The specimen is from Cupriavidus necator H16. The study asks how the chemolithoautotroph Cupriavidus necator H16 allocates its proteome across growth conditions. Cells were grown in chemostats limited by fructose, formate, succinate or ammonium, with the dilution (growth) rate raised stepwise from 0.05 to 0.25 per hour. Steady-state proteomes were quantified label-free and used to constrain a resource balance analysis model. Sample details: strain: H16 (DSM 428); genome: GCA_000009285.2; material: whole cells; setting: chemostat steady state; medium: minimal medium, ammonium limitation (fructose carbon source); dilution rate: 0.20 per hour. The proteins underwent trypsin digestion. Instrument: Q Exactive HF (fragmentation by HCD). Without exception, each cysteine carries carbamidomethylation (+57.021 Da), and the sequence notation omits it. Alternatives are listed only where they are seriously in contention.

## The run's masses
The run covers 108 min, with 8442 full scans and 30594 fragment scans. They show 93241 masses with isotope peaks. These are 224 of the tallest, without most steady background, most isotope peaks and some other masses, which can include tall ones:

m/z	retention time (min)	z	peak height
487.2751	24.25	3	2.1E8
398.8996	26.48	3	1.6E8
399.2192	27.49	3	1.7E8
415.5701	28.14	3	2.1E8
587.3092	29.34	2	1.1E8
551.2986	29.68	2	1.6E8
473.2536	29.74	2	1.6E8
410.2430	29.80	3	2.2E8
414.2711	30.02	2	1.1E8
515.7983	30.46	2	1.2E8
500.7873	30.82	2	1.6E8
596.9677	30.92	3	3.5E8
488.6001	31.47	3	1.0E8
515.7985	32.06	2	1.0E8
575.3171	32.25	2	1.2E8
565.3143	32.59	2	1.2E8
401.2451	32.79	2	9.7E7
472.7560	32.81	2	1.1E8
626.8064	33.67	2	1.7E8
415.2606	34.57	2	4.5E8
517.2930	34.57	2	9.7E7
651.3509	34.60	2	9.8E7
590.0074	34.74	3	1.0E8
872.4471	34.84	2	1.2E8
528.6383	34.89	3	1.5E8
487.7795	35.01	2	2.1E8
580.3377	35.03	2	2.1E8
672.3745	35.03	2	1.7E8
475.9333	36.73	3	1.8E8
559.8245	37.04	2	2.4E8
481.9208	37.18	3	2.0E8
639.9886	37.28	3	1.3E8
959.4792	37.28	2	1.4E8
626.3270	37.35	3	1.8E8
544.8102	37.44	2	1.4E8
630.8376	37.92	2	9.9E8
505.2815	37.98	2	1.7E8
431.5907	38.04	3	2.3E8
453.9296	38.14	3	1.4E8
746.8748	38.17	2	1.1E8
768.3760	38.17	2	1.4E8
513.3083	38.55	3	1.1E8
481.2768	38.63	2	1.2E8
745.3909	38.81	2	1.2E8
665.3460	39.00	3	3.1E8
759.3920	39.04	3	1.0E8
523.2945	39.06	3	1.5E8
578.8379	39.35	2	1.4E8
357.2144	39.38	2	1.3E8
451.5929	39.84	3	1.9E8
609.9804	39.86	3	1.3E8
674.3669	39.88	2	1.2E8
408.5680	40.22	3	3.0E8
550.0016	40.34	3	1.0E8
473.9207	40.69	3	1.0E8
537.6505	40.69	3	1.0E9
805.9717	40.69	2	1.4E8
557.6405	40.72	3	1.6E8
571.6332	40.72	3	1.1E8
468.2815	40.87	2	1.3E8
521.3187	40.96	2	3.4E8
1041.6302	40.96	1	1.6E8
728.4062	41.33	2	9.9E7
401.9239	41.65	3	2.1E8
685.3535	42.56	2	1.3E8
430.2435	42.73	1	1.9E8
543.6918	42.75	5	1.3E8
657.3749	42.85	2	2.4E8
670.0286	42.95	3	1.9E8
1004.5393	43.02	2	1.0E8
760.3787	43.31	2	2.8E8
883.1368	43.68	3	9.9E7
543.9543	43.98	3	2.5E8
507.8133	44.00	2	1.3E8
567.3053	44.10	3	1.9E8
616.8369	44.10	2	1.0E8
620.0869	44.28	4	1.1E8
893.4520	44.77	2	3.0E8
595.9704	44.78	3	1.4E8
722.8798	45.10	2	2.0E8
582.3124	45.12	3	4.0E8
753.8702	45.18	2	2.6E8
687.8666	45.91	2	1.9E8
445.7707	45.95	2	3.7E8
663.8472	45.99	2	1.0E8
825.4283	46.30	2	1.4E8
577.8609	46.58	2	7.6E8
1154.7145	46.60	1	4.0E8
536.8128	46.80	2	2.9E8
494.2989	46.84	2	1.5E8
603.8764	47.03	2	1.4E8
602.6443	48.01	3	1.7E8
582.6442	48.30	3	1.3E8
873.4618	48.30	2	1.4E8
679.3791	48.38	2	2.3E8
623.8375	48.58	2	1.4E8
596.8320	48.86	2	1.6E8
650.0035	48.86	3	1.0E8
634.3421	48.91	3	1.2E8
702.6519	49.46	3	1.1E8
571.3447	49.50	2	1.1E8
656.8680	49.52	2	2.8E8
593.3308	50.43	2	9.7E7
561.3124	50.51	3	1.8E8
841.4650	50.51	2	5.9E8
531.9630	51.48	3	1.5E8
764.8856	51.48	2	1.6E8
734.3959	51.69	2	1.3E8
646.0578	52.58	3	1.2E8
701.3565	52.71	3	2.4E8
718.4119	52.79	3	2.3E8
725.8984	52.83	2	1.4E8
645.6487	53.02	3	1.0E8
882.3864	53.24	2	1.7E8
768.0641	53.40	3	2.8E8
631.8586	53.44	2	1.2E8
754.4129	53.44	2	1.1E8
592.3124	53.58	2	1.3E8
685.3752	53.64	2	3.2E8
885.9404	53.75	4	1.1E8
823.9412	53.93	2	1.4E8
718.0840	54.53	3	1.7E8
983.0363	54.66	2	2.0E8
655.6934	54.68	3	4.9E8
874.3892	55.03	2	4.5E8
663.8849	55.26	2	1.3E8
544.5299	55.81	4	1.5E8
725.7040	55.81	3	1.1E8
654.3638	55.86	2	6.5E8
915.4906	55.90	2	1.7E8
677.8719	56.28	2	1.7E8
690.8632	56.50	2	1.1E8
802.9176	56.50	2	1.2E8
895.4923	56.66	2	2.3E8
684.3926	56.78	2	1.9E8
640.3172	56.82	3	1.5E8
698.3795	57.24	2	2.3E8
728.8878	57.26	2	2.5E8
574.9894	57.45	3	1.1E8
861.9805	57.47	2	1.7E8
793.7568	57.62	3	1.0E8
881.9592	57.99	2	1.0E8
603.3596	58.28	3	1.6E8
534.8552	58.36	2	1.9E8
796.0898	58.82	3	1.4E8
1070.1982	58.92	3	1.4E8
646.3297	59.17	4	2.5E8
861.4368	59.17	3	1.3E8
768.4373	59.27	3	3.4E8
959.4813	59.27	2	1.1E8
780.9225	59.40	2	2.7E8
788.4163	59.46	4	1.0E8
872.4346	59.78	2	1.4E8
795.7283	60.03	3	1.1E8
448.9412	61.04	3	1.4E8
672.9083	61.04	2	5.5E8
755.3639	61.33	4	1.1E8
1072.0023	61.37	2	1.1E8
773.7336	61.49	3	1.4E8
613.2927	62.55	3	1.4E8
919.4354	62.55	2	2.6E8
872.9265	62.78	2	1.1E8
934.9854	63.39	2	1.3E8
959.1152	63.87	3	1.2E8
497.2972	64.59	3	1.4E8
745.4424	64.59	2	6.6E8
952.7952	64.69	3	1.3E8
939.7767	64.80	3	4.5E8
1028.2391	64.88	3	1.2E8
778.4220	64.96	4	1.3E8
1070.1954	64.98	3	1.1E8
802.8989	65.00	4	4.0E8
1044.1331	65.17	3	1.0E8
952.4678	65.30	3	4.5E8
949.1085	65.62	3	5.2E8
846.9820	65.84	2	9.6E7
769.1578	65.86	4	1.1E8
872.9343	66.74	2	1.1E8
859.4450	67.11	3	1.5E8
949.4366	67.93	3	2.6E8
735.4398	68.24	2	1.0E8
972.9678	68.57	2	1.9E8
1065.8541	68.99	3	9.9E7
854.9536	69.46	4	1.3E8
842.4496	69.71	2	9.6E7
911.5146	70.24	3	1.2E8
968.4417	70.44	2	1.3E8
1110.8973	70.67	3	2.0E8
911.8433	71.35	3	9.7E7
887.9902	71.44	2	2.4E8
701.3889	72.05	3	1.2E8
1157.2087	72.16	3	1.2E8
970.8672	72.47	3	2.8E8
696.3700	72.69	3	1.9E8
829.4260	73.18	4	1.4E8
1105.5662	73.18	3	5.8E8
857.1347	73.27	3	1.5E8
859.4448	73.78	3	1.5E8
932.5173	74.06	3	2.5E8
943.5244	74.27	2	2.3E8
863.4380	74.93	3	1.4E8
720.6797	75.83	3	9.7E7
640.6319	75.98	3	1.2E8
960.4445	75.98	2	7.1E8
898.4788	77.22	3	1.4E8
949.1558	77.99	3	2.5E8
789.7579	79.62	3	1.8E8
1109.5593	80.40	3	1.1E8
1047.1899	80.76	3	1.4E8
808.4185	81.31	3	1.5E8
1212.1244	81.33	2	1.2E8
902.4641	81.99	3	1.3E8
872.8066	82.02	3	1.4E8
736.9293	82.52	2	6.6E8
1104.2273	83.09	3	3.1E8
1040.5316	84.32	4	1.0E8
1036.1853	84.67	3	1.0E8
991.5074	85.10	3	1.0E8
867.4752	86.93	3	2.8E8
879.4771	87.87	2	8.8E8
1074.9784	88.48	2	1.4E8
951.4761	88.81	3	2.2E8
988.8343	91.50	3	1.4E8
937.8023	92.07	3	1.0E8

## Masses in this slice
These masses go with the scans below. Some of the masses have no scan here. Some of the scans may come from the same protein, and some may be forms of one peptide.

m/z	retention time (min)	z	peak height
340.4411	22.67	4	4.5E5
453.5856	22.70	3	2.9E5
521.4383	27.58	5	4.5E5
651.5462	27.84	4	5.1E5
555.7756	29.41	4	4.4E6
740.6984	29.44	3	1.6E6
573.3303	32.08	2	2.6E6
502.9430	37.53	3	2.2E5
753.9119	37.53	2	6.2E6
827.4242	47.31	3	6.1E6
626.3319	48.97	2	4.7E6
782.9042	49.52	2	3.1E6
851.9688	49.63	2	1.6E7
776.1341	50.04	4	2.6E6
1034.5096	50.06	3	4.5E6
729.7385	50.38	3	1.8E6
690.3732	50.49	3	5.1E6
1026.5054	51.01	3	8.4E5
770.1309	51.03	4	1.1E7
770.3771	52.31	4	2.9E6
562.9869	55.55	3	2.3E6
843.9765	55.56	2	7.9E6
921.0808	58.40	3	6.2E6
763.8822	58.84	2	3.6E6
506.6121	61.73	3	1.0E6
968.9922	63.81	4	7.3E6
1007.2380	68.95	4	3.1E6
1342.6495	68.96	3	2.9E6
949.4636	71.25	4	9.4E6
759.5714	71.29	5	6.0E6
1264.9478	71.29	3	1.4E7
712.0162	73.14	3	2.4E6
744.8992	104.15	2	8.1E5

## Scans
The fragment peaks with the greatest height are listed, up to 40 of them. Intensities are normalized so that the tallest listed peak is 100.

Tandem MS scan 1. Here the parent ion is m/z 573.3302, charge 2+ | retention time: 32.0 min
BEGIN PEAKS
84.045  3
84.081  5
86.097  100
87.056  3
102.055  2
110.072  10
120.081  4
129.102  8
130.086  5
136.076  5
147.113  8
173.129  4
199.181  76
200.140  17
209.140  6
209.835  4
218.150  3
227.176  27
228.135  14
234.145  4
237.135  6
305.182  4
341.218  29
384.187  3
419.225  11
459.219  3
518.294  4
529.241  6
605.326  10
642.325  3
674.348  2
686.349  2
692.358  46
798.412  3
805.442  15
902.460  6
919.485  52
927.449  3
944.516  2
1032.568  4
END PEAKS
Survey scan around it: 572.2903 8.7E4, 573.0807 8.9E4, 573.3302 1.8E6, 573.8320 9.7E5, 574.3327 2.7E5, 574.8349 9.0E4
Top candidate: IINISSVNASK
Est. probability: 0.99
Could also be: none close
Ions assigned: 84.081 = K-NH3 immonium | 86.097 = L/I immonium | 87.056 = N immonium | 129.102 = y1-H2O | 130.086 = y1-NH3 | 147.113 = y1 | 199.181 = a2 | 200.140 = internal-IN-CO | 227.176 = b2 | 228.135 = internal-IN | 234.145 = y2 | 305.182 = y3 | 341.218 = b3 | 419.225 = y4 | 518.294 = y5 | 605.326 = y6 | 674.348 = y7-H2O | 692.358 = y7 | 805.442 = y8 | 902.460 = y9-NH3 | 919.485 = y9 | 1032.568 = y10

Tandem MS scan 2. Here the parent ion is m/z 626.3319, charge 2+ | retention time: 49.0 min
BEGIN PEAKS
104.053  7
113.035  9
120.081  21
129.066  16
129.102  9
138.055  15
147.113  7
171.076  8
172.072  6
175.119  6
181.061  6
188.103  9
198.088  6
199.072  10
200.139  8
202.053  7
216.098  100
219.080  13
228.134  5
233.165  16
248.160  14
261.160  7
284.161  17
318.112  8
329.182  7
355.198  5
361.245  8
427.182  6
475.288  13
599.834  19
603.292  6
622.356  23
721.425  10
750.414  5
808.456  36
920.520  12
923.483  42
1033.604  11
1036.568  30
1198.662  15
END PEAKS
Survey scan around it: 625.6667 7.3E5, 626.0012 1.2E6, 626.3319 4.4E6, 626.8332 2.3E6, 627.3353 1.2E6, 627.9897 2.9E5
Top candidate: TNLDSVFNLTK
Est. probability: 0.99
Could also be: none close
Ions assigned: 120.081 = F immonium | 129.102 = y1-H2O | 147.113 = y1 | 188.103 = a2 | 198.088 = b2-H2O | 199.072 = b2-NH3 | 200.139 = internal-NL-CO | 216.098 = b2 | 228.134 = internal-NL | 248.160 = y2 | 329.182 = b3 | 361.245 = y3 | 427.182 = b4-NH3 | 475.288 = y4 | 622.356 = y5 | 721.425 = y6 | 808.456 = y7 | 923.483 = y8 | 1036.568 = y9

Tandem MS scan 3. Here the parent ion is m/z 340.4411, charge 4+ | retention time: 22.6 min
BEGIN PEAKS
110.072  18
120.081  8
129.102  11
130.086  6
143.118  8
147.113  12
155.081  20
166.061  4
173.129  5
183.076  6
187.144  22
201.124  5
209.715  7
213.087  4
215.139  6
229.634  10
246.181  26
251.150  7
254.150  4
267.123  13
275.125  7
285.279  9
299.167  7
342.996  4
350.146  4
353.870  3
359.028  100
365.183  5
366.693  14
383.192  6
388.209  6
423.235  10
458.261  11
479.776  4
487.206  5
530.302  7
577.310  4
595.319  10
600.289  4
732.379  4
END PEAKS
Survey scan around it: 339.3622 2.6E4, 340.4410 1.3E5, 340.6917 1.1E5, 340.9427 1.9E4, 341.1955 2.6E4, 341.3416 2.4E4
Top candidate: EAVTIIHHPDVK
Est. probability: 0.99
Could also be: none close
Ions assigned: 110.072 = H immonium | 129.102 = y1-H2O | 130.086 = y1-NH3 | 147.113 = y1 | 183.076 = b2-H2O | 229.634 = y4++ | 246.181 = y2 | 350.146 = internal-HPD | 353.870 = y9+++ | 366.693 = y6++ | 383.192 = b4-H2O | 388.209 = internal-IHH | 423.235 = y7++ | 458.261 = y4 | 479.776 = y8++ | 487.206 = internal-HHPD | 530.302 = y9++ | 577.310 = y5-H2O | 595.319 = y5 | 732.379 = y6

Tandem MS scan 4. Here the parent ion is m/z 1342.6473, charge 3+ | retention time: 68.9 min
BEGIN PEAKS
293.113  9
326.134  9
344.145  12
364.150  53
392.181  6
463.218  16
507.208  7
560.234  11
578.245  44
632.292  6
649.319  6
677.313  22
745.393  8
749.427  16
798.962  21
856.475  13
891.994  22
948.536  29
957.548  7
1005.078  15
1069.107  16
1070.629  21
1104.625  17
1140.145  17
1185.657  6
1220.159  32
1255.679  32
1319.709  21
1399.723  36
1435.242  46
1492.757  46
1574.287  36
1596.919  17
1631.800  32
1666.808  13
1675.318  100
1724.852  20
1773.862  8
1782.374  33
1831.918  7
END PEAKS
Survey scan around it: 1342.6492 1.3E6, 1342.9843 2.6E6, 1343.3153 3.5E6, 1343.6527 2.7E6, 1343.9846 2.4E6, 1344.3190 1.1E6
Top candidate: AYEVDVSDYDACQACAAQILADVGRVDILVNNAGITR
Est. probability: 0.99
Could also be: none close
Ions assigned: 293.113 = internal-YE | 326.134 = internal-EVD-H2O | 344.145 = internal-EVD | 364.150 = b3 | 392.181 = internal-YEV | 463.218 = b4 | 507.208 = internal-YEVD | 560.234 = b5-H2O | 578.245 = b5 | 649.319 = a6 | 677.313 = b6 | 745.393 = y7 | 749.427 = y14++ | 798.962 = y15++ | 856.475 = y16++ | 891.994 = y17++ | 948.536 = y18++ | 957.548 = y9 | 1005.078 = y19++ | 1069.107 = y20++ | 1070.629 = y10 | 1104.625 = y21++ | 1140.145 = y22++ | 1185.657 = y11 | 1220.159 = y23++ | 1255.679 = y24++ | 1319.709 = y25++ | 1399.723 = y26++ | 1435.242 = y27++ | 1492.757 = y28++ | 1574.287 = y29++ | 1596.919 = y15 | 1631.800 = y30++ | 1666.808 = y31-NH3++ | 1675.318 = y31++ | 1724.852 = y32++ | 1773.862 = y33-NH3++ | 1782.374 = y33++

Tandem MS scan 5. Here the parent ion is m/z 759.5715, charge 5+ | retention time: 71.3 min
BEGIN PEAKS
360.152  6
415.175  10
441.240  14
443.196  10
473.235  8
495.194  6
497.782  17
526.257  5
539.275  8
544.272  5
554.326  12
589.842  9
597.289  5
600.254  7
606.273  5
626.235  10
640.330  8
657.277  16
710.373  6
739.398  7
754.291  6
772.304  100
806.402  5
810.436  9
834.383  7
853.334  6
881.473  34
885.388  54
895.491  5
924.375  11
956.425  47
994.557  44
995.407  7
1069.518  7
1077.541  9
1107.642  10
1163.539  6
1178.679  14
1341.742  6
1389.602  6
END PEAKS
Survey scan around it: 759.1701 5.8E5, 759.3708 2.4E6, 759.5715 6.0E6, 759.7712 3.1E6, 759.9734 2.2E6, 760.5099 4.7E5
Top candidate: VGKPEEVAALIAYLCSEEAAYVTGSNIAIN[Deamidated]GGQHMQ at M+2
Est. probability: 0.90
Could also be: none close
Ions assigned: 360.152 = internal-TGSN | 415.175 = y3 | 441.240 = b9++ | 443.196 = y8++ | 497.782 = b10++ | 554.326 = b11++ | 589.842 = b12++ | 597.289 = internal-PEEVAA | 600.254 = y5 | 640.330 = b6 | 657.277 = y6 | 739.398 = b7 | 772.304 = y7 | 810.436 = b8 | 881.473 = b9 | 885.388 = y8 | 956.425 = y9 | 994.557 = b10 | 1069.518 = y10 | 1107.642 = b11 | 1178.679 = b12 | 1341.742 = b13

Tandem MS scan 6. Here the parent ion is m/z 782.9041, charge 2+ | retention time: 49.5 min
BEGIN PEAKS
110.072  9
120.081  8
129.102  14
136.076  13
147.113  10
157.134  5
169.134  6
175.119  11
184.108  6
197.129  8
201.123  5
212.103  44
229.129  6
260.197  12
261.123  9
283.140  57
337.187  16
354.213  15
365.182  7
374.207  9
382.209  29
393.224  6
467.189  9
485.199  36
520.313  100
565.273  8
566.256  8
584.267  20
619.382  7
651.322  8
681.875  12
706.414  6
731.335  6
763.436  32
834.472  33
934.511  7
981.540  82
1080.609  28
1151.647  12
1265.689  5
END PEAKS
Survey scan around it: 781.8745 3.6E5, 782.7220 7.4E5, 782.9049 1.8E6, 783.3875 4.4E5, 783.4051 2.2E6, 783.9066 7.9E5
Top candidate: SDPNAVFAGSVPYLK
Est. probability: 0.99
Could also be: none close
Ions assigned: 120.081 = F immonium | 129.102 = y1-H2O | 136.076 = Y immonium | 147.113 = y1 | 169.134 = internal-VP-CO | 184.108 = internal-PN-CO | 197.129 = internal-VP | 212.103 = internal-PN | 260.197 = y2 | 261.123 = internal-PY | 283.140 = internal-PNA | 374.207 = internal-PYL | 382.209 = internal-PNAV | 467.189 = b5-H2O | 485.199 = b5 | 520.313 = y4 | 566.256 = b6-H2O | 584.267 = b6 | 619.382 = y5 | 681.875 = y13++ | 706.414 = y6 | 731.335 = b7 | 763.436 = y7 | 834.472 = y8 | 981.540 = y9 | 1080.609 = y10 | 1151.647 = y11 | 1265.689 = y12

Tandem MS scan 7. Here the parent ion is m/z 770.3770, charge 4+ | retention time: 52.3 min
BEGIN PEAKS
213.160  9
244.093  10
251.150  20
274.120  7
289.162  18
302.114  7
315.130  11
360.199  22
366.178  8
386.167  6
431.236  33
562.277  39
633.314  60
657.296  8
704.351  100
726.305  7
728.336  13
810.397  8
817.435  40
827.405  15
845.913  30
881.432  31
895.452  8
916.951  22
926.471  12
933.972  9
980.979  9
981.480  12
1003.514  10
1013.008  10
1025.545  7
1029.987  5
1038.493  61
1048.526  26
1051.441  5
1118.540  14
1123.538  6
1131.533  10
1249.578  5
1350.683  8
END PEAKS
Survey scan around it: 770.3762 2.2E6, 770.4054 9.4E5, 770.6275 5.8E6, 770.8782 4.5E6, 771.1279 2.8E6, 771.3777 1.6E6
Top candidate: LHDAGYAVVVTHSPGN[Deamidated]AAAQDWLAAMAAGGR
Est. probability: 0.95
Could also be: none close
Ions assigned: 244.093 = internal-QD | 251.150 = b2 | 274.120 = internal-AAM | 289.162 = y3 | 302.114 = internal-DW | 315.130 = internal-AQD | 360.199 = y4 | 366.178 = b3 | 386.167 = internal-AAQD | 431.236 = y5 | 562.277 = y6 | 633.314 = y7 | 657.296 = b6 | 704.351 = y8 | 728.336 = b7 | 810.397 = b16++ | 817.435 = y9 | 827.405 = b8 | 845.913 = b17++ | 881.432 = b18++ | 916.951 = b19++ | 926.471 = b9 | 980.979 = b20++ | 981.480 = b20++ iso1 | 1003.514 = y10 | 1025.545 = b10 | 1029.987 = b21-NH3++ | 1038.493 = b21++ | 1118.540 = y11 | 1131.533 = b22++ | 1350.683 = b13

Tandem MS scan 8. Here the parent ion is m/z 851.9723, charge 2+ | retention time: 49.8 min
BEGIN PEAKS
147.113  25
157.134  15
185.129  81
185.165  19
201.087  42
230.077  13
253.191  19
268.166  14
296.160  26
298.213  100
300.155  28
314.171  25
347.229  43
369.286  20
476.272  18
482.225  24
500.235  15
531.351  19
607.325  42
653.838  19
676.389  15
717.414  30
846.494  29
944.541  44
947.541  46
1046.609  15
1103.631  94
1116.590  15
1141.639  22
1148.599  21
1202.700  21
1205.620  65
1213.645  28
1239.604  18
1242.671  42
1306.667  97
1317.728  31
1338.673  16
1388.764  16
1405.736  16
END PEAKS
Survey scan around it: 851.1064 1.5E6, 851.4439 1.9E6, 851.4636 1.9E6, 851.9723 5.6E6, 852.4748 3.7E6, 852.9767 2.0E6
Top candidate: IALVTGGM[Oxidation]GGLGEAISIK
Est. probability: 0.99
Could also be: none close
Ions assigned: 147.113 = y1 | 157.134 = a2 | 185.129 = b2 | 201.087 = internal-EA | 296.160 = internal-EAI-H2O | 298.213 = b3 | 300.155 = internal-LGE | 314.171 = internal-EAI | 347.229 = y3 | 531.351 = y5 | 653.838 = y14++ | 717.414 = y7 | 944.541 = y10 | 1148.599 = y12 | 1205.620 = y13 | 1242.671 = y14-CH4SO | 1306.667 = y14 | 1405.736 = y15

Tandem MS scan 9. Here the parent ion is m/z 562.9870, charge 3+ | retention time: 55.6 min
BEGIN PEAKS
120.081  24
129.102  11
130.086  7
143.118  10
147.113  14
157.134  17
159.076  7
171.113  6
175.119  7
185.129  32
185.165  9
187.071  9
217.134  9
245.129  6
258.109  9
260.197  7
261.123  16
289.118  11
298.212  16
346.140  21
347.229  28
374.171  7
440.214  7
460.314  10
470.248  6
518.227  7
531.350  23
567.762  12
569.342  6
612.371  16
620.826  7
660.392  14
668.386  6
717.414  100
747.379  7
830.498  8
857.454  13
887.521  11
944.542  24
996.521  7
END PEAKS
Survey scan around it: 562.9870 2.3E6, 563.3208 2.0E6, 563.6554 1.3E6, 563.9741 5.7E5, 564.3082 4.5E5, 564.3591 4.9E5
Relative to scan 8, this peptide measures about 15.99 Da lighter. Shared peaks include scan 8's b2, b3, y1, y3, y5, y7 and y10.
Top candidate: IALVTGGMGGLGEAISIK
Est. probability: 0.99
Could also be: none close
Ions assigned: 129.102 = y1-H2O | 130.086 = y1-NH3 | 143.118 = internal-GL-CO | 147.113 = y1 | 157.134 = a2 | 159.076 = internal-TG | 171.113 = internal-GL | 185.129 = b2 | 187.071 = internal-GE | 258.109 = internal-GEA | 260.197 = y2 | 298.212 = b3 | 347.229 = y3 | 460.314 = y4 | 531.350 = y5 | 612.371 = b7 | 660.392 = y6 | 717.414 = y7 | 830.498 = y8 | 857.454 = b10 | 887.521 = y9 | 944.542 = y10

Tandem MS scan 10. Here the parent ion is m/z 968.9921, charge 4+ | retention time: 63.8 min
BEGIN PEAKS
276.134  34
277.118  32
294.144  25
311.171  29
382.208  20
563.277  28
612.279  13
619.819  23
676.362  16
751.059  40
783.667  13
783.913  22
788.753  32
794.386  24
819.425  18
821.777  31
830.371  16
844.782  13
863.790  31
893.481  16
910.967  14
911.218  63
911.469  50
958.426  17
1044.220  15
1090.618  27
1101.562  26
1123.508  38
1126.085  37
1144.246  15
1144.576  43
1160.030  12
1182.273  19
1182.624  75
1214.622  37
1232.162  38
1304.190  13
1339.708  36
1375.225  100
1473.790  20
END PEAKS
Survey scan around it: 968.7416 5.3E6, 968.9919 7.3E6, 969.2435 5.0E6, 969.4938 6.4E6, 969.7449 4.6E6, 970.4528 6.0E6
Top candidate: IATAHFFAEHILSQASALRDAIVSGAAPVNAM[Oxidation]TAEQF at M+1
Est. probability: 0.90
Could also be: none close
Ions assigned: 276.134 = y2-H2O | 277.118 = y2-NH3 | 294.144 = y2 | 311.171 = internal-PVN | 382.208 = internal-APVN | 563.277 = b10++ | 619.819 = b11++ | 676.362 = b12++ | 751.059 = b21+++ | 783.913 = b14++ | 788.753 = b22+++ | 819.425 = b15++ | 821.777 = b23+++ | 893.481 = b26+++ | 1044.220 = b31+++ | 1123.508 = y10 | 1126.085 = b21++ | 1144.576 = y23-H2O++ | 1182.624 = b22++ | 1232.162 = b23++ | 1304.190 = b25++ | 1339.708 = b26++ | 1375.225 = b27++

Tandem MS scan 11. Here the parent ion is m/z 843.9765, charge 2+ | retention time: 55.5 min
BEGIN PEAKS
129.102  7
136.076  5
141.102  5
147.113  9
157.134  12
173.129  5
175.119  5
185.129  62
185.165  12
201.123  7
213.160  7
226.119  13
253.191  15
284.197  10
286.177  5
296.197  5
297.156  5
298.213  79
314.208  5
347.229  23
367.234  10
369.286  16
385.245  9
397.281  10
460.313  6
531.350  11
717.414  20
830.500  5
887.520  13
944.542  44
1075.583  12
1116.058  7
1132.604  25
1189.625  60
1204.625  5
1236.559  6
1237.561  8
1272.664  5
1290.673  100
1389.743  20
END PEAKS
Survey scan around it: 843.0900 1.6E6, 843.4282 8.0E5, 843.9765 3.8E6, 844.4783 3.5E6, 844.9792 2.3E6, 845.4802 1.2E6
The same neutral mass as scan 9, in a different charge state and at about the same time. Recurring here: scan 9's y1, y3, y4, y5, y7, y8, y9 and y10.
Top candidate: IALVTGGMGGLGEAISIK
Est. probability: 0.99
Could also be: none close
Ions assigned: 129.102 = y1-H2O | 147.113 = y1 | 157.134 = a2 | 173.129 = internal-VT-CO | 185.129 = b2 | 185.165 = internal-LV-CO | 201.123 = internal-VT | 213.160 = internal-LV | 284.197 = internal-ALV | 296.197 = internal-LVT-H2O | 298.213 = b3 | 314.208 = internal-LVT | 347.229 = y3 | 369.286 = a4 | 385.245 = internal-ALVT | 397.281 = b4 | 460.313 = y4 | 531.350 = y5 | 717.414 = y7 | 830.500 = y8 | 887.520 = y9 | 944.542 = y10 | 1075.583 = y11 | 1132.604 = y12 | 1189.625 = y13 | 1272.664 = y14-H2O | 1290.673 = y14 | 1389.743 = y15

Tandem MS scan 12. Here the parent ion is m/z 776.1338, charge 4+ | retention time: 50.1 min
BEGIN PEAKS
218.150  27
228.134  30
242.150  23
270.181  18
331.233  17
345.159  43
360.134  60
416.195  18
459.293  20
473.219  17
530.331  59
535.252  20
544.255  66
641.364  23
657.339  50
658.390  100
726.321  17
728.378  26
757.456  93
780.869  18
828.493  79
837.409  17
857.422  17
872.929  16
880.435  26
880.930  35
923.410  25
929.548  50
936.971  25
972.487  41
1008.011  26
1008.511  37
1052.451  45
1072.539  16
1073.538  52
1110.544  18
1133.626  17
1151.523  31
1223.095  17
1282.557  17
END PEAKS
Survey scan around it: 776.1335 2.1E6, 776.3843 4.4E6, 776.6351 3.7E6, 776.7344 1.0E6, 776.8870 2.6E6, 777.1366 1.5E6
Top candidate: AICAQIAETEAALGNHSCAGFTAVQAQLAK
Est. probability: 0.99
Could also be: none close
Ions assigned: 218.150 = y2 | 228.134 = internal-VQ | 242.150 = internal-QI | 331.233 = y3 | 345.159 = b3 | 360.134 = internal-CAQ | 416.195 = b4 | 459.293 = y4 | 473.219 = internal-ICAQ | 530.331 = y5 | 544.255 = b5 | 641.364 = y6-NH3 | 657.339 = b6 | 658.390 = y6 | 728.378 = b7 | 757.456 = y7 | 828.493 = y8 | 857.422 = b8 | 880.435 = y17++ | 880.930 = y17++ iso1 | 929.548 = y9 | 936.971 = y18++ | 972.487 = y19++ | 1008.011 = y20++ | 1008.511 = y20++ iso1 | 1072.539 = y21++ | 1133.626 = y11 | 1223.095 = y24++

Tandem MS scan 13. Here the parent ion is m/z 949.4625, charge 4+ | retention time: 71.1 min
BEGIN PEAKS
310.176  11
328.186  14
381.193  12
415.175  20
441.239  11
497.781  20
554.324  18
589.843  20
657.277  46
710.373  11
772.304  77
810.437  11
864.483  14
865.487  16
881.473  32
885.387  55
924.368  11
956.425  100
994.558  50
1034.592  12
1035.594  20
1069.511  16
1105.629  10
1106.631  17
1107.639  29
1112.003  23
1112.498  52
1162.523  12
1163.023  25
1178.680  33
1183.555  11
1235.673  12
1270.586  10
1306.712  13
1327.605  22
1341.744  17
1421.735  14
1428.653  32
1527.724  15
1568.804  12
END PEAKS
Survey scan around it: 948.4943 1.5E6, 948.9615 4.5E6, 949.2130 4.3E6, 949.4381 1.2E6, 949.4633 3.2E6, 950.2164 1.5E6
Top candidate: VGKPEEVAALIAYLCSEDAAYVTGSNIAINGGQHM[Oxidation]Q at M+2
Est. probability: 0.60
Could also be: something unlisted, probability 0.40
Ions assigned: 441.239 = b9++ | 497.781 = b10++ | 554.324 = b11++ | 589.843 = b12++ | 810.437 = b8 | 881.473 = b9 | 994.558 = b10 | 1107.639 = b11 | 1178.680 = b12 | 1341.744 = b13 | 1527.724 = y29++

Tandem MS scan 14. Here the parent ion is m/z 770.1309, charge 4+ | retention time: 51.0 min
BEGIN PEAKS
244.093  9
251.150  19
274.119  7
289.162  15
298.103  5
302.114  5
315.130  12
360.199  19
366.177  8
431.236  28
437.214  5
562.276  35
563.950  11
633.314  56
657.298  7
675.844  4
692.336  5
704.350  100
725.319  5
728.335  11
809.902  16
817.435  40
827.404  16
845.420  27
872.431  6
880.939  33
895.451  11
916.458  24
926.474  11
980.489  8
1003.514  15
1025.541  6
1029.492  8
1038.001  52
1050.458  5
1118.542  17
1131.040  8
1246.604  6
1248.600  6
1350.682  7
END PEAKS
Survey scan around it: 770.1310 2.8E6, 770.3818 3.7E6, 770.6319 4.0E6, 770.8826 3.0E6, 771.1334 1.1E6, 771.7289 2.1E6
Against scan 7, this peptide measures about 0.98 Da lighter. The peaks in common include scan 7's y4, y5, y6, y7, y8, y9, y10 and y11. Moved by the same mass, divided by the ion's charge: scan 7's b16++ to 809.902, b17++ to 845.420, b18++ to 880.939, b19++ to 916.458, b20++ to 980.489.
Top candidate: LHDAGYAVVVTHSPGNAAAQDWLAAMAAGGR
Est. probability: 0.99
Could also be: none close
Ions assigned: 244.093 = internal-QD | 251.150 = b2 | 274.119 = internal-DW-CO | 289.162 = y3 | 302.114 = internal-DW | 315.130 = internal-AQD | 360.199 = y4 | 366.177 = b3 | 431.236 = y5 | 437.214 = b4 | 562.276 = y6 | 563.950 = b17+++ | 633.314 = y7 | 657.298 = b6 | 675.844 = b13++ | 692.336 = b21+++ | 704.350 = y8 | 728.335 = b7 | 809.902 = b16++ | 817.435 = y9 | 827.404 = b8 | 845.420 = b17++ | 872.431 = b18-NH3++ | 880.939 = b18++ | 916.458 = b19++ | 926.474 = b9 | 980.489 = b20++ | 1003.514 = y10 | 1025.541 = b10 | 1029.492 = b21-NH3++ | 1038.001 = b21++ | 1118.542 = y11 | 1131.040 = b22++ | 1246.604 = y12 | 1350.682 = b13

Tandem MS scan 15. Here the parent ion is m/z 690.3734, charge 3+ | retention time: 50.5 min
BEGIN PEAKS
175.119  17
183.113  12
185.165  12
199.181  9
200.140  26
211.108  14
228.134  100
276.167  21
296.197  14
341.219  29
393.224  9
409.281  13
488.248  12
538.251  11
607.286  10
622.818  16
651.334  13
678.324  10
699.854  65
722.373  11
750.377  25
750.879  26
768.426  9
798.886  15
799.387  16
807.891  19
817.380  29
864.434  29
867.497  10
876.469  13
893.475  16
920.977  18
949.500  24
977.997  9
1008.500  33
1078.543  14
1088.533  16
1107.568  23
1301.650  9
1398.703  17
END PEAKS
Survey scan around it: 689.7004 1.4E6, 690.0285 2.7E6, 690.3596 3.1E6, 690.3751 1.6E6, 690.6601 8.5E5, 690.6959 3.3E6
Top candidate: LVQAAVEGVIGTIQSNPDTR at M+1
Est. probability: 0.90
Could also be: none close
Ions assigned: 175.119 = y1 | 185.165 = a2 | 276.167 = y2 | 341.219 = b3 | 488.248 = y4 | 768.426 = b8 | 817.380 = y7 | 867.497 = b9 | 1088.533 = y10

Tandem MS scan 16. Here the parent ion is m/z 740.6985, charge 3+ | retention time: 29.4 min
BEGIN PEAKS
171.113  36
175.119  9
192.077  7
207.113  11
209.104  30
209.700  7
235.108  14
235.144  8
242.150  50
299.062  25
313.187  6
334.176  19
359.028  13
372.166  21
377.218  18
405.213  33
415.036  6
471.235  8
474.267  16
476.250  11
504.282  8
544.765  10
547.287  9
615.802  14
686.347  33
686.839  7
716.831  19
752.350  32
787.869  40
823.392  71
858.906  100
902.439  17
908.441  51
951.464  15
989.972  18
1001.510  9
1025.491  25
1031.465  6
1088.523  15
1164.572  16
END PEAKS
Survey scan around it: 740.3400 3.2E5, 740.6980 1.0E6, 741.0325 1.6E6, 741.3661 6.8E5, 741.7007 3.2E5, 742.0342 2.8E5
Top candidate: AVAYVAAAASDAAHQHPDEAVR
Est. probability: 0.99
Could also be: none close
Ions assigned: 171.113 = b2 | 175.119 = y1 | 207.113 = internal-AY-CO | 209.104 = internal-AH | 235.108 = internal-AY | 242.150 = b3 | 313.187 = internal-VAAA | 334.176 = internal-VAY | 377.218 = a4 | 405.213 = b4 | 474.267 = y4 | 504.282 = b5 | 544.765 = y9++ | 615.802 = y11++ | 686.347 = y6 | 716.831 = y13++ | 752.350 = y14++ | 787.869 = y15++ | 858.906 = y17++ | 908.441 = y18++ | 951.464 = y8 | 989.972 = y19++ | 1025.491 = y20++ | 1088.523 = y9

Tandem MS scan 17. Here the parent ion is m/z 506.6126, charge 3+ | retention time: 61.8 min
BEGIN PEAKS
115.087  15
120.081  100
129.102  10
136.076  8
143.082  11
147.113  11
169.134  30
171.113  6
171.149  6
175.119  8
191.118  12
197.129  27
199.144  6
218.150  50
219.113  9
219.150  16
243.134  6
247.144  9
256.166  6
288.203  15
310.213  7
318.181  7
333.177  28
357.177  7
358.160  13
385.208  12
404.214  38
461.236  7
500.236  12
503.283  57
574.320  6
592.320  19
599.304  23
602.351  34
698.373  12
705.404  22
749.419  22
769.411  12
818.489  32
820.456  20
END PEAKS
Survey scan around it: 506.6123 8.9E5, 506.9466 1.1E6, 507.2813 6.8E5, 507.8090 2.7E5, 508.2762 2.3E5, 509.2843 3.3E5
Top candidate: AALEDVVAFVVAN[Deamidated]AK
Est. probability: 0.99
Could also be: none close
Ions assigned: 115.087 = a2 | 120.081 = F immonium | 129.102 = y1-H2O | 143.082 = b2 | 147.113 = y1 | 171.113 = internal-VA | 171.149 = internal-VV-CO | 191.118 = internal-AF-CO | 199.144 = internal-VV | 218.150 = y2 | 219.113 = internal-AF | 219.150 = internal-FV-CO | 243.134 = internal-LE | 247.144 = internal-FV | 256.166 = b3 | 318.181 = internal-VAF | 333.177 = y3 | 357.177 = internal-VAN[Deamidated]A | 358.160 = internal-LED | 385.208 = b4 | 404.214 = y4 | 500.236 = b5 | 503.283 = y5 | 599.304 = b6 | 602.351 = y6 | 698.373 = b7 | 749.419 = y7 | 769.411 = b8 | 820.456 = y8

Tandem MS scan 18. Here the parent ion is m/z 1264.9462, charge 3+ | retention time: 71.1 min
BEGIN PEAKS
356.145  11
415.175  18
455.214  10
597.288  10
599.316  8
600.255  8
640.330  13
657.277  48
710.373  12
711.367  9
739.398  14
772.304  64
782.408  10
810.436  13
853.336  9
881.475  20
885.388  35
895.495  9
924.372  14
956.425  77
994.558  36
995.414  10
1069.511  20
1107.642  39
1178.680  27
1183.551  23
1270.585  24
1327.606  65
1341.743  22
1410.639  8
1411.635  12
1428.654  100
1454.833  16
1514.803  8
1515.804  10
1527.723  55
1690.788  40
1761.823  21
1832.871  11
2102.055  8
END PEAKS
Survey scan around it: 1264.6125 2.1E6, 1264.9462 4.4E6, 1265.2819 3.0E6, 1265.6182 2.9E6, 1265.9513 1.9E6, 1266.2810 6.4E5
Top candidate: VGKPEEVAALIAYLCSEDAAYVTGSNIAINGGQHM[Oxidation]Q
Est. probability: 0.90
Could also be: none close
Ions assigned: 356.145 = internal-PEE | 455.214 = internal-PEEV | 597.288 = internal-PEEVAA | 640.330 = b6 | 739.398 = b7 | 810.436 = b8 | 881.475 = b9 | 994.558 = b10 | 1107.642 = b11 | 1178.680 = b12 | 1341.743 = b13 | 1454.833 = b14 | 1527.723 = y29++

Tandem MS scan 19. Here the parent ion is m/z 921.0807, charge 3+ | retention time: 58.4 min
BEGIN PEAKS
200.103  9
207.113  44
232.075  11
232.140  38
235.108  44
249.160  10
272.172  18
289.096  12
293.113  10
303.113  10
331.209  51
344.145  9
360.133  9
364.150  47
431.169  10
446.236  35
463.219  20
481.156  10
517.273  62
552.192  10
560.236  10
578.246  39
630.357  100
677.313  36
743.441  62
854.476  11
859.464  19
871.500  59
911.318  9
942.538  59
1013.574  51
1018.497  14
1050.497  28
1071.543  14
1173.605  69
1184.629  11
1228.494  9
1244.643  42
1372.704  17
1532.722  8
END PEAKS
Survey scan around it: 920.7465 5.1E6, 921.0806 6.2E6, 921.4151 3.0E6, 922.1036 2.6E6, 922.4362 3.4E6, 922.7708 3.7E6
Top candidate: AYEVDVSDYDACQACAAQILADVGR at M+1
Est. probability: 0.99
Could also be: none close
Ions assigned: 200.103 = internal-QA | 207.113 = a2 | 232.075 = internal-AC | 232.140 = y2 | 235.108 = b2 | 289.096 = internal-CQ | 293.113 = internal-YE | 303.113 = internal-ACA | 331.209 = y3 | 344.145 = internal-EVD | 360.133 = internal-ACQ | 364.150 = b3 | 431.169 = internal-ACQA | 446.236 = y4 | 463.219 = b4 | 481.156 = internal-SDYD | 517.273 = y5 | 560.236 = b5-H2O | 578.246 = b5 | 630.357 = y6 | 677.313 = b6 | 743.441 = y7 | 854.476 = y8-NH3 | 871.500 = y8 | 942.538 = y9 | 1013.574 = y10 | 1173.605 = y11 | 1228.494 = b11 | 1244.643 = y12 | 1372.704 = y13 | 1532.722 = y14

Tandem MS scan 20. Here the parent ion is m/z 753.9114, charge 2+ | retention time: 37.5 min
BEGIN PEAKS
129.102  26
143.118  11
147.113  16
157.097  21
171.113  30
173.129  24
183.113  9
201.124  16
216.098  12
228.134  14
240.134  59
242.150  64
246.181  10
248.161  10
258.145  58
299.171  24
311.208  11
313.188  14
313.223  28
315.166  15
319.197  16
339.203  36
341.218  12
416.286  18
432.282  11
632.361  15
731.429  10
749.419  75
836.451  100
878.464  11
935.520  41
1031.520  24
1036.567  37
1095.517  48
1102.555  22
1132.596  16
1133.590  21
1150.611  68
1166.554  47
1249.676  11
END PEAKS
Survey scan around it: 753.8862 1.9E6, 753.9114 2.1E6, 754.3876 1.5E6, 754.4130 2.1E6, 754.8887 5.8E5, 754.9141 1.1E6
Top candidate: GVTVNTVSPGYLATK
Est. probability: 0.99
Could also be: none close
Ions assigned: 129.102 = a2 | 147.113 = y1 | 157.097 = b2 | 173.129 = internal-VT-CO | 183.113 = internal-VT-H2O | 201.124 = internal-VT | 216.098 = internal-NT | 240.134 = b3-H2O | 248.161 = y2 | 258.145 = b3 | 315.166 = internal-TVN | 319.197 = y3 | 339.203 = b4-H2O | 432.282 = y4 | 749.419 = y7 | 836.451 = y8 | 935.520 = y9 | 1036.567 = y10 | 1132.596 = y11-H2O | 1133.590 = y11-NH3 | 1150.611 = y11 | 1249.676 = y12
Probably co-isolated: IGAVAGCM[Oxidation]VTDGLVK (2+), giving 171.113 = b2 | 242.150 = b3 | 246.181 = y2 | 341.218 = b4 | 416.286 = y4 | 632.361 = y6 | 731.429 = y7 | 878.464 = y8 | 1095.517 = y10 | 1166.554 = y11

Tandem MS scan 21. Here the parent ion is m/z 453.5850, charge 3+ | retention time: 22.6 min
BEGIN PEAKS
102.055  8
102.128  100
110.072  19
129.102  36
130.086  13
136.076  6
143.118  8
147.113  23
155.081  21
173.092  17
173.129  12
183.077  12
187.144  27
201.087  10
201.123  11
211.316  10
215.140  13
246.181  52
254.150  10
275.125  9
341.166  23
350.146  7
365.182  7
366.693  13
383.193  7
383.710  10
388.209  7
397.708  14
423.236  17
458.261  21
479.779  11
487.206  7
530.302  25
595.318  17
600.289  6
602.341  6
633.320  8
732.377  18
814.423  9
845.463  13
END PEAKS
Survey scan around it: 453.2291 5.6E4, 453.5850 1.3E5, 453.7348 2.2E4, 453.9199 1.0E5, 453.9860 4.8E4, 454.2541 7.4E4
The same neutral mass as scan 3, in a different charge state and at about the same time. Recurring here: scan 3's y2, y4, y5, y6, y6++, y7++, y8++ and y9++.
Top candidate: EAVTIIHHPDVK
Est. probability: 0.99
Could also be: none close
Ions assigned: 102.055 = a1 | 110.072 = H immonium | 129.102 = y1-H2O | 130.086 = y1-NH3 | 147.113 = y1 | 173.092 = a2 | 173.129 = internal-VT-CO | 183.077 = b2-H2O | 187.144 = internal-TI-CO | 201.087 = b2 | 201.123 = internal-VT | 215.140 = internal-TI | 246.181 = y2 | 275.125 = internal-HH | 350.146 = internal-HPD | 366.693 = y6++ | 383.193 = b4-H2O | 388.209 = internal-IHH | 423.236 = y7++ | 458.261 = y4 | 479.779 = y8++ | 487.206 = internal-HHPD | 530.302 = y9++ | 595.318 = y5 | 732.377 = y6 | 845.463 = y7

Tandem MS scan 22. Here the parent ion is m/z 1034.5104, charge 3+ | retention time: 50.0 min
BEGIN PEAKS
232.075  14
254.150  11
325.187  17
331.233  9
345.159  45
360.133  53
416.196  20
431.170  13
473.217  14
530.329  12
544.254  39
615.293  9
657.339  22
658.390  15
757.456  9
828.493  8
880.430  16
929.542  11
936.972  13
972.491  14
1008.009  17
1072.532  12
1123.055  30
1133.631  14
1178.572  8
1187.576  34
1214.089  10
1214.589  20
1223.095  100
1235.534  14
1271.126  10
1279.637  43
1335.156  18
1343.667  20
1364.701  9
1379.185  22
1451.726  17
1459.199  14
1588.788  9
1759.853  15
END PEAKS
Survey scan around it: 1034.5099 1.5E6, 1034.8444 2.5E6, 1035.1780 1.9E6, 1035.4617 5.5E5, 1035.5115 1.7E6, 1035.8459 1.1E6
Same neutral mass as scan 12, at another charge and at about the same time. Recurring here: scan 12's y9, y11, y17++, y18++, y19++, y20++, y21++ and y24++.
Top candidate: AICAQIAETEAALGNHSCAGFTAVQAQLAK
Est. probability: 0.99
Could also be: none close
Ions assigned: 232.075 = internal-CA | 331.233 = y3 | 345.159 = b3 | 360.133 = internal-CAQ | 416.196 = b4 | 473.217 = internal-ICAQ | 530.329 = y5 | 544.254 = b5 | 657.339 = b6 | 658.390 = y6 | 757.456 = y7 | 828.493 = y8 | 880.430 = y17++ | 929.542 = y9 | 936.972 = y18++ | 972.491 = y19++ | 1008.009 = y20++ | 1072.532 = y21++ | 1123.055 = y22++ | 1133.631 = y11 | 1178.572 = y23-H2O++ | 1187.576 = y23++ | 1214.089 = y24-H2O++ | 1214.589 = y24-NH3++ | 1223.095 = y24++ | 1271.126 = y25-NH3++ | 1279.637 = y25++ | 1335.156 = y26-NH3++ | 1343.667 = y26++ | 1364.701 = y13 | 1379.185 = y27++ | 1451.726 = y14 | 1459.199 = y28++ | 1588.788 = y15 | 1759.853 = y17

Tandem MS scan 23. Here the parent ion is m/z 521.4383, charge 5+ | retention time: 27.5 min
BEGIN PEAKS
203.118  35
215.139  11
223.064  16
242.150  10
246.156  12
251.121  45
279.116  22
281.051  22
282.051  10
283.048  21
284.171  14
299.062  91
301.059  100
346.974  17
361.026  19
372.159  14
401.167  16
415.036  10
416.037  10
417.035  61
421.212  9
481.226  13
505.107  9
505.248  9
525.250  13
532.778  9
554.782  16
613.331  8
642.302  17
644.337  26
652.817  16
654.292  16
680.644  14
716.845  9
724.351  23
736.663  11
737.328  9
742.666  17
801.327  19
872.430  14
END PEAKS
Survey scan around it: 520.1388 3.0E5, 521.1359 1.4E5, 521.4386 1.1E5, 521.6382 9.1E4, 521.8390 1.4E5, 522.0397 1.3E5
Top candidate: FMVN[Deamidated]ADGSTGERNDVHCVSIEHK
Est. probability: 0.40
Could also be: FMVNADGSTGERN[Deamidated]DVHCVSIEHK, probability 0.40; something unlisted, probability 0.20
Ions assigned for the leading candidate: 251.121 = a2 | 279.116 = b2 | 284.171 = y2 | 401.167 = internal-VN[Deamidated]AD | 505.248 = y8++ | 554.782 = y9++ | 613.331 = y5 | 642.302 = y17+++ | 680.644 = y18+++ | 742.666 = y20+++ | 872.430 = y7

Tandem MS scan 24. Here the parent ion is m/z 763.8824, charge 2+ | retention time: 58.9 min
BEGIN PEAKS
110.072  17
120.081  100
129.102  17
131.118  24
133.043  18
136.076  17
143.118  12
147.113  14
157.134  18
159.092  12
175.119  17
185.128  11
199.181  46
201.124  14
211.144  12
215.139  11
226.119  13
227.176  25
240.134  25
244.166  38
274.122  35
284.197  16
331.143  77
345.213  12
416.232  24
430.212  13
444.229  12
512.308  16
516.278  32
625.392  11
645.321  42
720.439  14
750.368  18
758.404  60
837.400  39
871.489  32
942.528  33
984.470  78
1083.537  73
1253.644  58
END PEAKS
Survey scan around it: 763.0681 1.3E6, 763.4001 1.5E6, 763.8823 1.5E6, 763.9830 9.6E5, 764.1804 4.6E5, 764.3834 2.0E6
Top candidate: LCGIVFSGWQFGR
Est. probability: 0.99
Could also be: none close
Ions assigned: 120.081 = F immonium | 133.043 = C(cam) immonium | 159.092 = W immonium | 175.119 = y1 | 274.122 = b2 | 331.143 = b3 | 416.232 = a4 | 430.212 = internal-CGIV | 444.229 = b4 | 750.368 = y6 | 837.400 = y7 | 984.470 = y8 | 1083.537 = y9 | 1253.644 = y11

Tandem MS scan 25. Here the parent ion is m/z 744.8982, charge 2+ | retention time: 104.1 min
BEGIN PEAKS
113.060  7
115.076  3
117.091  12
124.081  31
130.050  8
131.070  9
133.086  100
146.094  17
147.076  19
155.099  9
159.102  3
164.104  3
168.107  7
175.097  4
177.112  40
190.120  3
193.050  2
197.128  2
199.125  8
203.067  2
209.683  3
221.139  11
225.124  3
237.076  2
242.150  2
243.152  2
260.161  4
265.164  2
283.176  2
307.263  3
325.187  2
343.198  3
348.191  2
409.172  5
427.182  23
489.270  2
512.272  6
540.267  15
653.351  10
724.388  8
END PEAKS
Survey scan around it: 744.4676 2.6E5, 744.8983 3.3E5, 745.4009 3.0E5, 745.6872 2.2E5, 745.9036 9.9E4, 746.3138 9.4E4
Top candidate: [Gln->pyro-Glu]-QISDLLAYLQTLQ
Est. probability: 0.99
Could also be: none close
Ions assigned: 130.050 = y1-NH3 | 147.076 = y1 | 197.128 = a2 | 225.124 = b2 | 242.150 = y2-H2O | 260.161 = y2 | 343.198 = y3-H2O | 348.191 = internal-LAY | 409.172 = b4-H2O | 427.182 = b4 | 489.270 = y4 | 512.272 = a5 | 540.267 = b5 | 653.351 = b6 | 724.388 = b7

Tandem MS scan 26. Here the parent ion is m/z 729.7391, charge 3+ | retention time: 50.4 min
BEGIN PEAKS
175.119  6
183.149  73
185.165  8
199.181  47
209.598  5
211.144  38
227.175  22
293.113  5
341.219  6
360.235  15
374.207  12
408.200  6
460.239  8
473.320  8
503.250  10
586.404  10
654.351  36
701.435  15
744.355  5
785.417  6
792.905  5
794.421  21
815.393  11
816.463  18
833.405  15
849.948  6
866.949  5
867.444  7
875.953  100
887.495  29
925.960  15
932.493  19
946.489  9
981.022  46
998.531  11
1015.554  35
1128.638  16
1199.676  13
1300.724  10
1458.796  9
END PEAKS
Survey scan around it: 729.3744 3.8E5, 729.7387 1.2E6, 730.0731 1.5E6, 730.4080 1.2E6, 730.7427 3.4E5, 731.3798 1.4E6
Top candidate: ILPIYEGTTAIQAN[Deamidated]DLIGRK
Est. probability: 0.99
Could also be: none close
Ions assigned: 183.149 = internal-LP-CO | 199.181 = a2 | 211.144 = internal-LP | 227.175 = b2 | 293.113 = internal-YE | 360.235 = y3 | 374.207 = internal-PIY | 473.320 = y4 | 503.250 = internal-PIYE | 586.404 = y5 | 654.351 = y18+++ | 701.435 = y6 | 785.417 = y15-H2O++ | 794.421 = y15++ | 816.463 = y7 | 866.949 = y16-H2O++ | 867.444 = y16-NH3++ | 875.953 = y16++ | 887.495 = b8 | 932.493 = y17++ | 981.022 = y18++ | 998.531 = y9-NH3 | 1015.554 = y9 | 1128.638 = y10 | 1199.676 = y11 | 1300.724 = b12 | 1458.796 = y14

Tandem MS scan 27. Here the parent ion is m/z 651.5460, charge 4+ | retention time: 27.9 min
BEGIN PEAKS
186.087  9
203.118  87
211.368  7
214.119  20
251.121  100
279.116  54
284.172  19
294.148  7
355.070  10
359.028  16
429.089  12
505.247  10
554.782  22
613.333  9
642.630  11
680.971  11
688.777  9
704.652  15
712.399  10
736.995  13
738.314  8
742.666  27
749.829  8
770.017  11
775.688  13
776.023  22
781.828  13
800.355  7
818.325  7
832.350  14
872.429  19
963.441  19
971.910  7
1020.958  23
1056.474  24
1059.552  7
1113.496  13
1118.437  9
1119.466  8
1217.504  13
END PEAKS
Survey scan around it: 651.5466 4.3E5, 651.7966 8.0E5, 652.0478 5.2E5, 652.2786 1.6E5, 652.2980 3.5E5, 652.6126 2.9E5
Top candidate: FMVNADGSTGERN[Deamidated]DVHCVSIEHK
Est. probability: 0.85
Could also be: something unlisted, probability 0.15
Ions assigned: 186.087 = internal-NA | 214.119 = internal-VN | 251.121 = a2 | 279.116 = b2 | 284.172 = y2 | 505.247 = y8++ | 554.782 = y9++ | 613.333 = y5 | 642.630 = y17+++ | 680.971 = y18+++ | 704.652 = y19+++ | 712.399 = y6 | 742.666 = y20+++ | 775.688 = y21+++ | 776.023 = y21+++ iso1 | 872.429 = y7 | 963.441 = y17++ | 1020.958 = y18++ | 1056.474 = y19++ | 1113.496 = y20++

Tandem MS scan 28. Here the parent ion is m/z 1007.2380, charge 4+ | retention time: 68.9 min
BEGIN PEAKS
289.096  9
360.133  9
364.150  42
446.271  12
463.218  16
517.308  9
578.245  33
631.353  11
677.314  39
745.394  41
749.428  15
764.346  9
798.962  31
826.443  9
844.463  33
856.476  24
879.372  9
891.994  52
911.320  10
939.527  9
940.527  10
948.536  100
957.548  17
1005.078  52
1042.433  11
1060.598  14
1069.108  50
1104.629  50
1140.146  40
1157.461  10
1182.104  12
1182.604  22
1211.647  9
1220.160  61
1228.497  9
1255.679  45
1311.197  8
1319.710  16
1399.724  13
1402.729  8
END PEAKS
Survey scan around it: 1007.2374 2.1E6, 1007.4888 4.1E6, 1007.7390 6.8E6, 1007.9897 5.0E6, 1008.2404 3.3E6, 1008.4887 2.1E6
Same neutral mass as scan 4, in a different charge state and at about the same time. The peaks in common include scan 4's y19++, y20++, y21++, y22++, y23++, y24++, y25++ and y26++.
Top candidate: AYEVDVSDYDACQACAAQILADVGRVDILVNNAGITR
Est. probability: 0.99
Could also be: none close
Ions assigned: 289.096 = internal-CQ | 360.133 = internal-ACQ | 364.150 = b3 | 446.271 = y4 | 463.218 = b4 | 517.308 = y5 | 578.245 = b5 | 631.353 = y6 | 677.314 = b6 | 745.394 = y7 | 749.428 = y14++ | 764.346 = b7 | 798.962 = y15++ | 844.463 = y8 | 856.476 = y16++ | 879.372 = b8 | 891.994 = y17++ | 940.527 = y9-NH3 | 948.536 = y18++ | 957.548 = y9 | 1005.078 = y19++ | 1042.433 = b9 | 1060.598 = y20-NH3++ | 1069.108 = y20++ | 1104.629 = y21++ | 1140.146 = y22++ | 1157.461 = b10 | 1211.647 = y23-NH3++ | 1220.160 = y23++ | 1228.497 = b11 | 1255.679 = y24++ | 1311.197 = y25-NH3++ | 1319.710 = y25++ | 1399.724 = y26++

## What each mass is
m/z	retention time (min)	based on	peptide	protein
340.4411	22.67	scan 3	EAVTIIHHPDVK	3-methylmercaptopropionyl-CoA dehydrogenase (Q0KDF8)
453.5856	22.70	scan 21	EAVTIIHHPDVK	3-methylmercaptopropionyl-CoA dehydrogenase (Q0KDF8)
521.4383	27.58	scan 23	FMVN[Deamidated]ADGSTGERNDVHCVSIEHK (only a guess)	3-methylmercaptopropionyl-CoA dehydrogenase (Q0KDF8), if the peptide is right
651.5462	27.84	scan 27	FMVNADGSTGERN[Deamidated]DVHCVSIEHK	3-methylmercaptopropionyl-CoA dehydrogenase (Q0KDF8)
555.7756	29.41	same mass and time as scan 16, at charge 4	AVAYVAAAASDAAHQHPDEAVR	3-methylmercaptopropionyl-CoA dehydrogenase (Q0KDF8)
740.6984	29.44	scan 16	AVAYVAAAASDAAHQHPDEAVR	3-methylmercaptopropionyl-CoA dehydrogenase (Q0KDF8)
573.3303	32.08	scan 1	IINISSVNASK	phbB
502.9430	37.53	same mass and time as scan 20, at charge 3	GVTVNTVSPGYLATK	phbB
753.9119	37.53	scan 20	GVTVNTVSPGYLATK	phbB
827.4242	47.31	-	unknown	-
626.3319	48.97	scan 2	TNLDSVFNLTK	phbB
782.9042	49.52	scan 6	SDPNAVFAGSVPYLK	3-methylmercaptopropionyl-CoA dehydrogenase (Q0KDF8)
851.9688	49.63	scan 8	IALVTGGM[Oxidation]GGLGEAISIK	phbB
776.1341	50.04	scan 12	AICAQIAETEAALGNHSCAGFTAVQAQLAK	3-methylmercaptopropionyl-CoA dehydrogenase (Q0KDF8)
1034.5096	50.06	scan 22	AICAQIAETEAALGNHSCAGFTAVQAQLAK	3-methylmercaptopropionyl-CoA dehydrogenase (Q0KDF8)
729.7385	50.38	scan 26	ILPIYEGTTAIQAN[Deamidated]DLIGRK	3-methylmercaptopropionyl-CoA dehydrogenase (Q0KDF8)
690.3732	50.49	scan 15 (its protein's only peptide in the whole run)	LVQAAVEGVIGTIQSNPDTR at M+1	ttg2 (rests on one peptide)
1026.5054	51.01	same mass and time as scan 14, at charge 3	LHDAGYAVVVTHSPGNAAAQDWLAAMAAGGR	phbB
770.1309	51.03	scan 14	LHDAGYAVVVTHSPGNAAAQDWLAAMAAGGR	phbB
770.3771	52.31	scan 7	LHDAGYAVVVTHSPGN[Deamidated]AAAQDWLAAMAAGGR	phbB
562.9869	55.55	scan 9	IALVTGGMGGLGEAISIK	phbB
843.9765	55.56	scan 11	IALVTGGMGGLGEAISIK	phbB
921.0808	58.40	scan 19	AYEVDVSDYDACQACAAQILADVGR at M+1	phbB
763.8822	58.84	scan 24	LCGIVFSGWQFGR	3-methylmercaptopropionyl-CoA dehydrogenase (Q0KDF8)
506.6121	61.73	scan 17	AALEDVVAFVVAN[Deamidated]AK	3-methylmercaptopropionyl-CoA dehydrogenase (Q0KDF8)
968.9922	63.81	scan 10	IATAHFFAEHILSQASALRDAIVSGAAPVNAM[Oxidation]TAEQF at M+1	3-methylmercaptopropionyl-CoA dehydrogenase (Q0KDF8)
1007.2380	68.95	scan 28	AYEVDVSDYDACQACAAQILADVGRVDILVNNAGITR	phbB
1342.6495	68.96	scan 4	AYEVDVSDYDACQACAAQILADVGRVDILVNNAGITR	phbB
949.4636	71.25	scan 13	VGKPEEVAALIAYLCSEDAAYVTGSNIAINGGQHM[Oxidation]Q at M+2 (uncertain)	a variant or close relative of phbB, if the peptide is right
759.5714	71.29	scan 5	VGKPEEVAALIAYLCSEEAAYVTGSNIAIN[Deamidated]GGQHMQ at M+2	phbB
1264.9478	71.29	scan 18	VGKPEEVAALIAYLCSEDAAYVTGSNIAINGGQHM[Oxidation]Q	a variant or close relative of phbB
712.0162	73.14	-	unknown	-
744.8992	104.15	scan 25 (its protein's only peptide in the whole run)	[Gln->pyro-Glu]-QISDLLAYLQTLQ	Cytochrome c family protein (Q0JYS2) (rests on one peptide)

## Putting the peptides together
- Scans 1, 2, 4, 5, 7, 8, 9, 11, 14, 18, 19, 20 and 28: 9 peptides of Acetoacetyl-CoA reductase (phbB, A0AAE5ZEB4) or of its close relatives. Scan 13 may belong here too.
- Scans 3, 6, 10, 12, 16, 17, 21, 22, 24, 26 and 27: 9 peptides of 3-methylmercaptopropionyl-CoA dehydrogenase (H16_A0816, Q0KDF8). These scans cover residues 233-255, 334-345, 360-381, 434-453, 464-493, 496-538 and 558-594 of its 594 residues. Scan 23 may belong here too.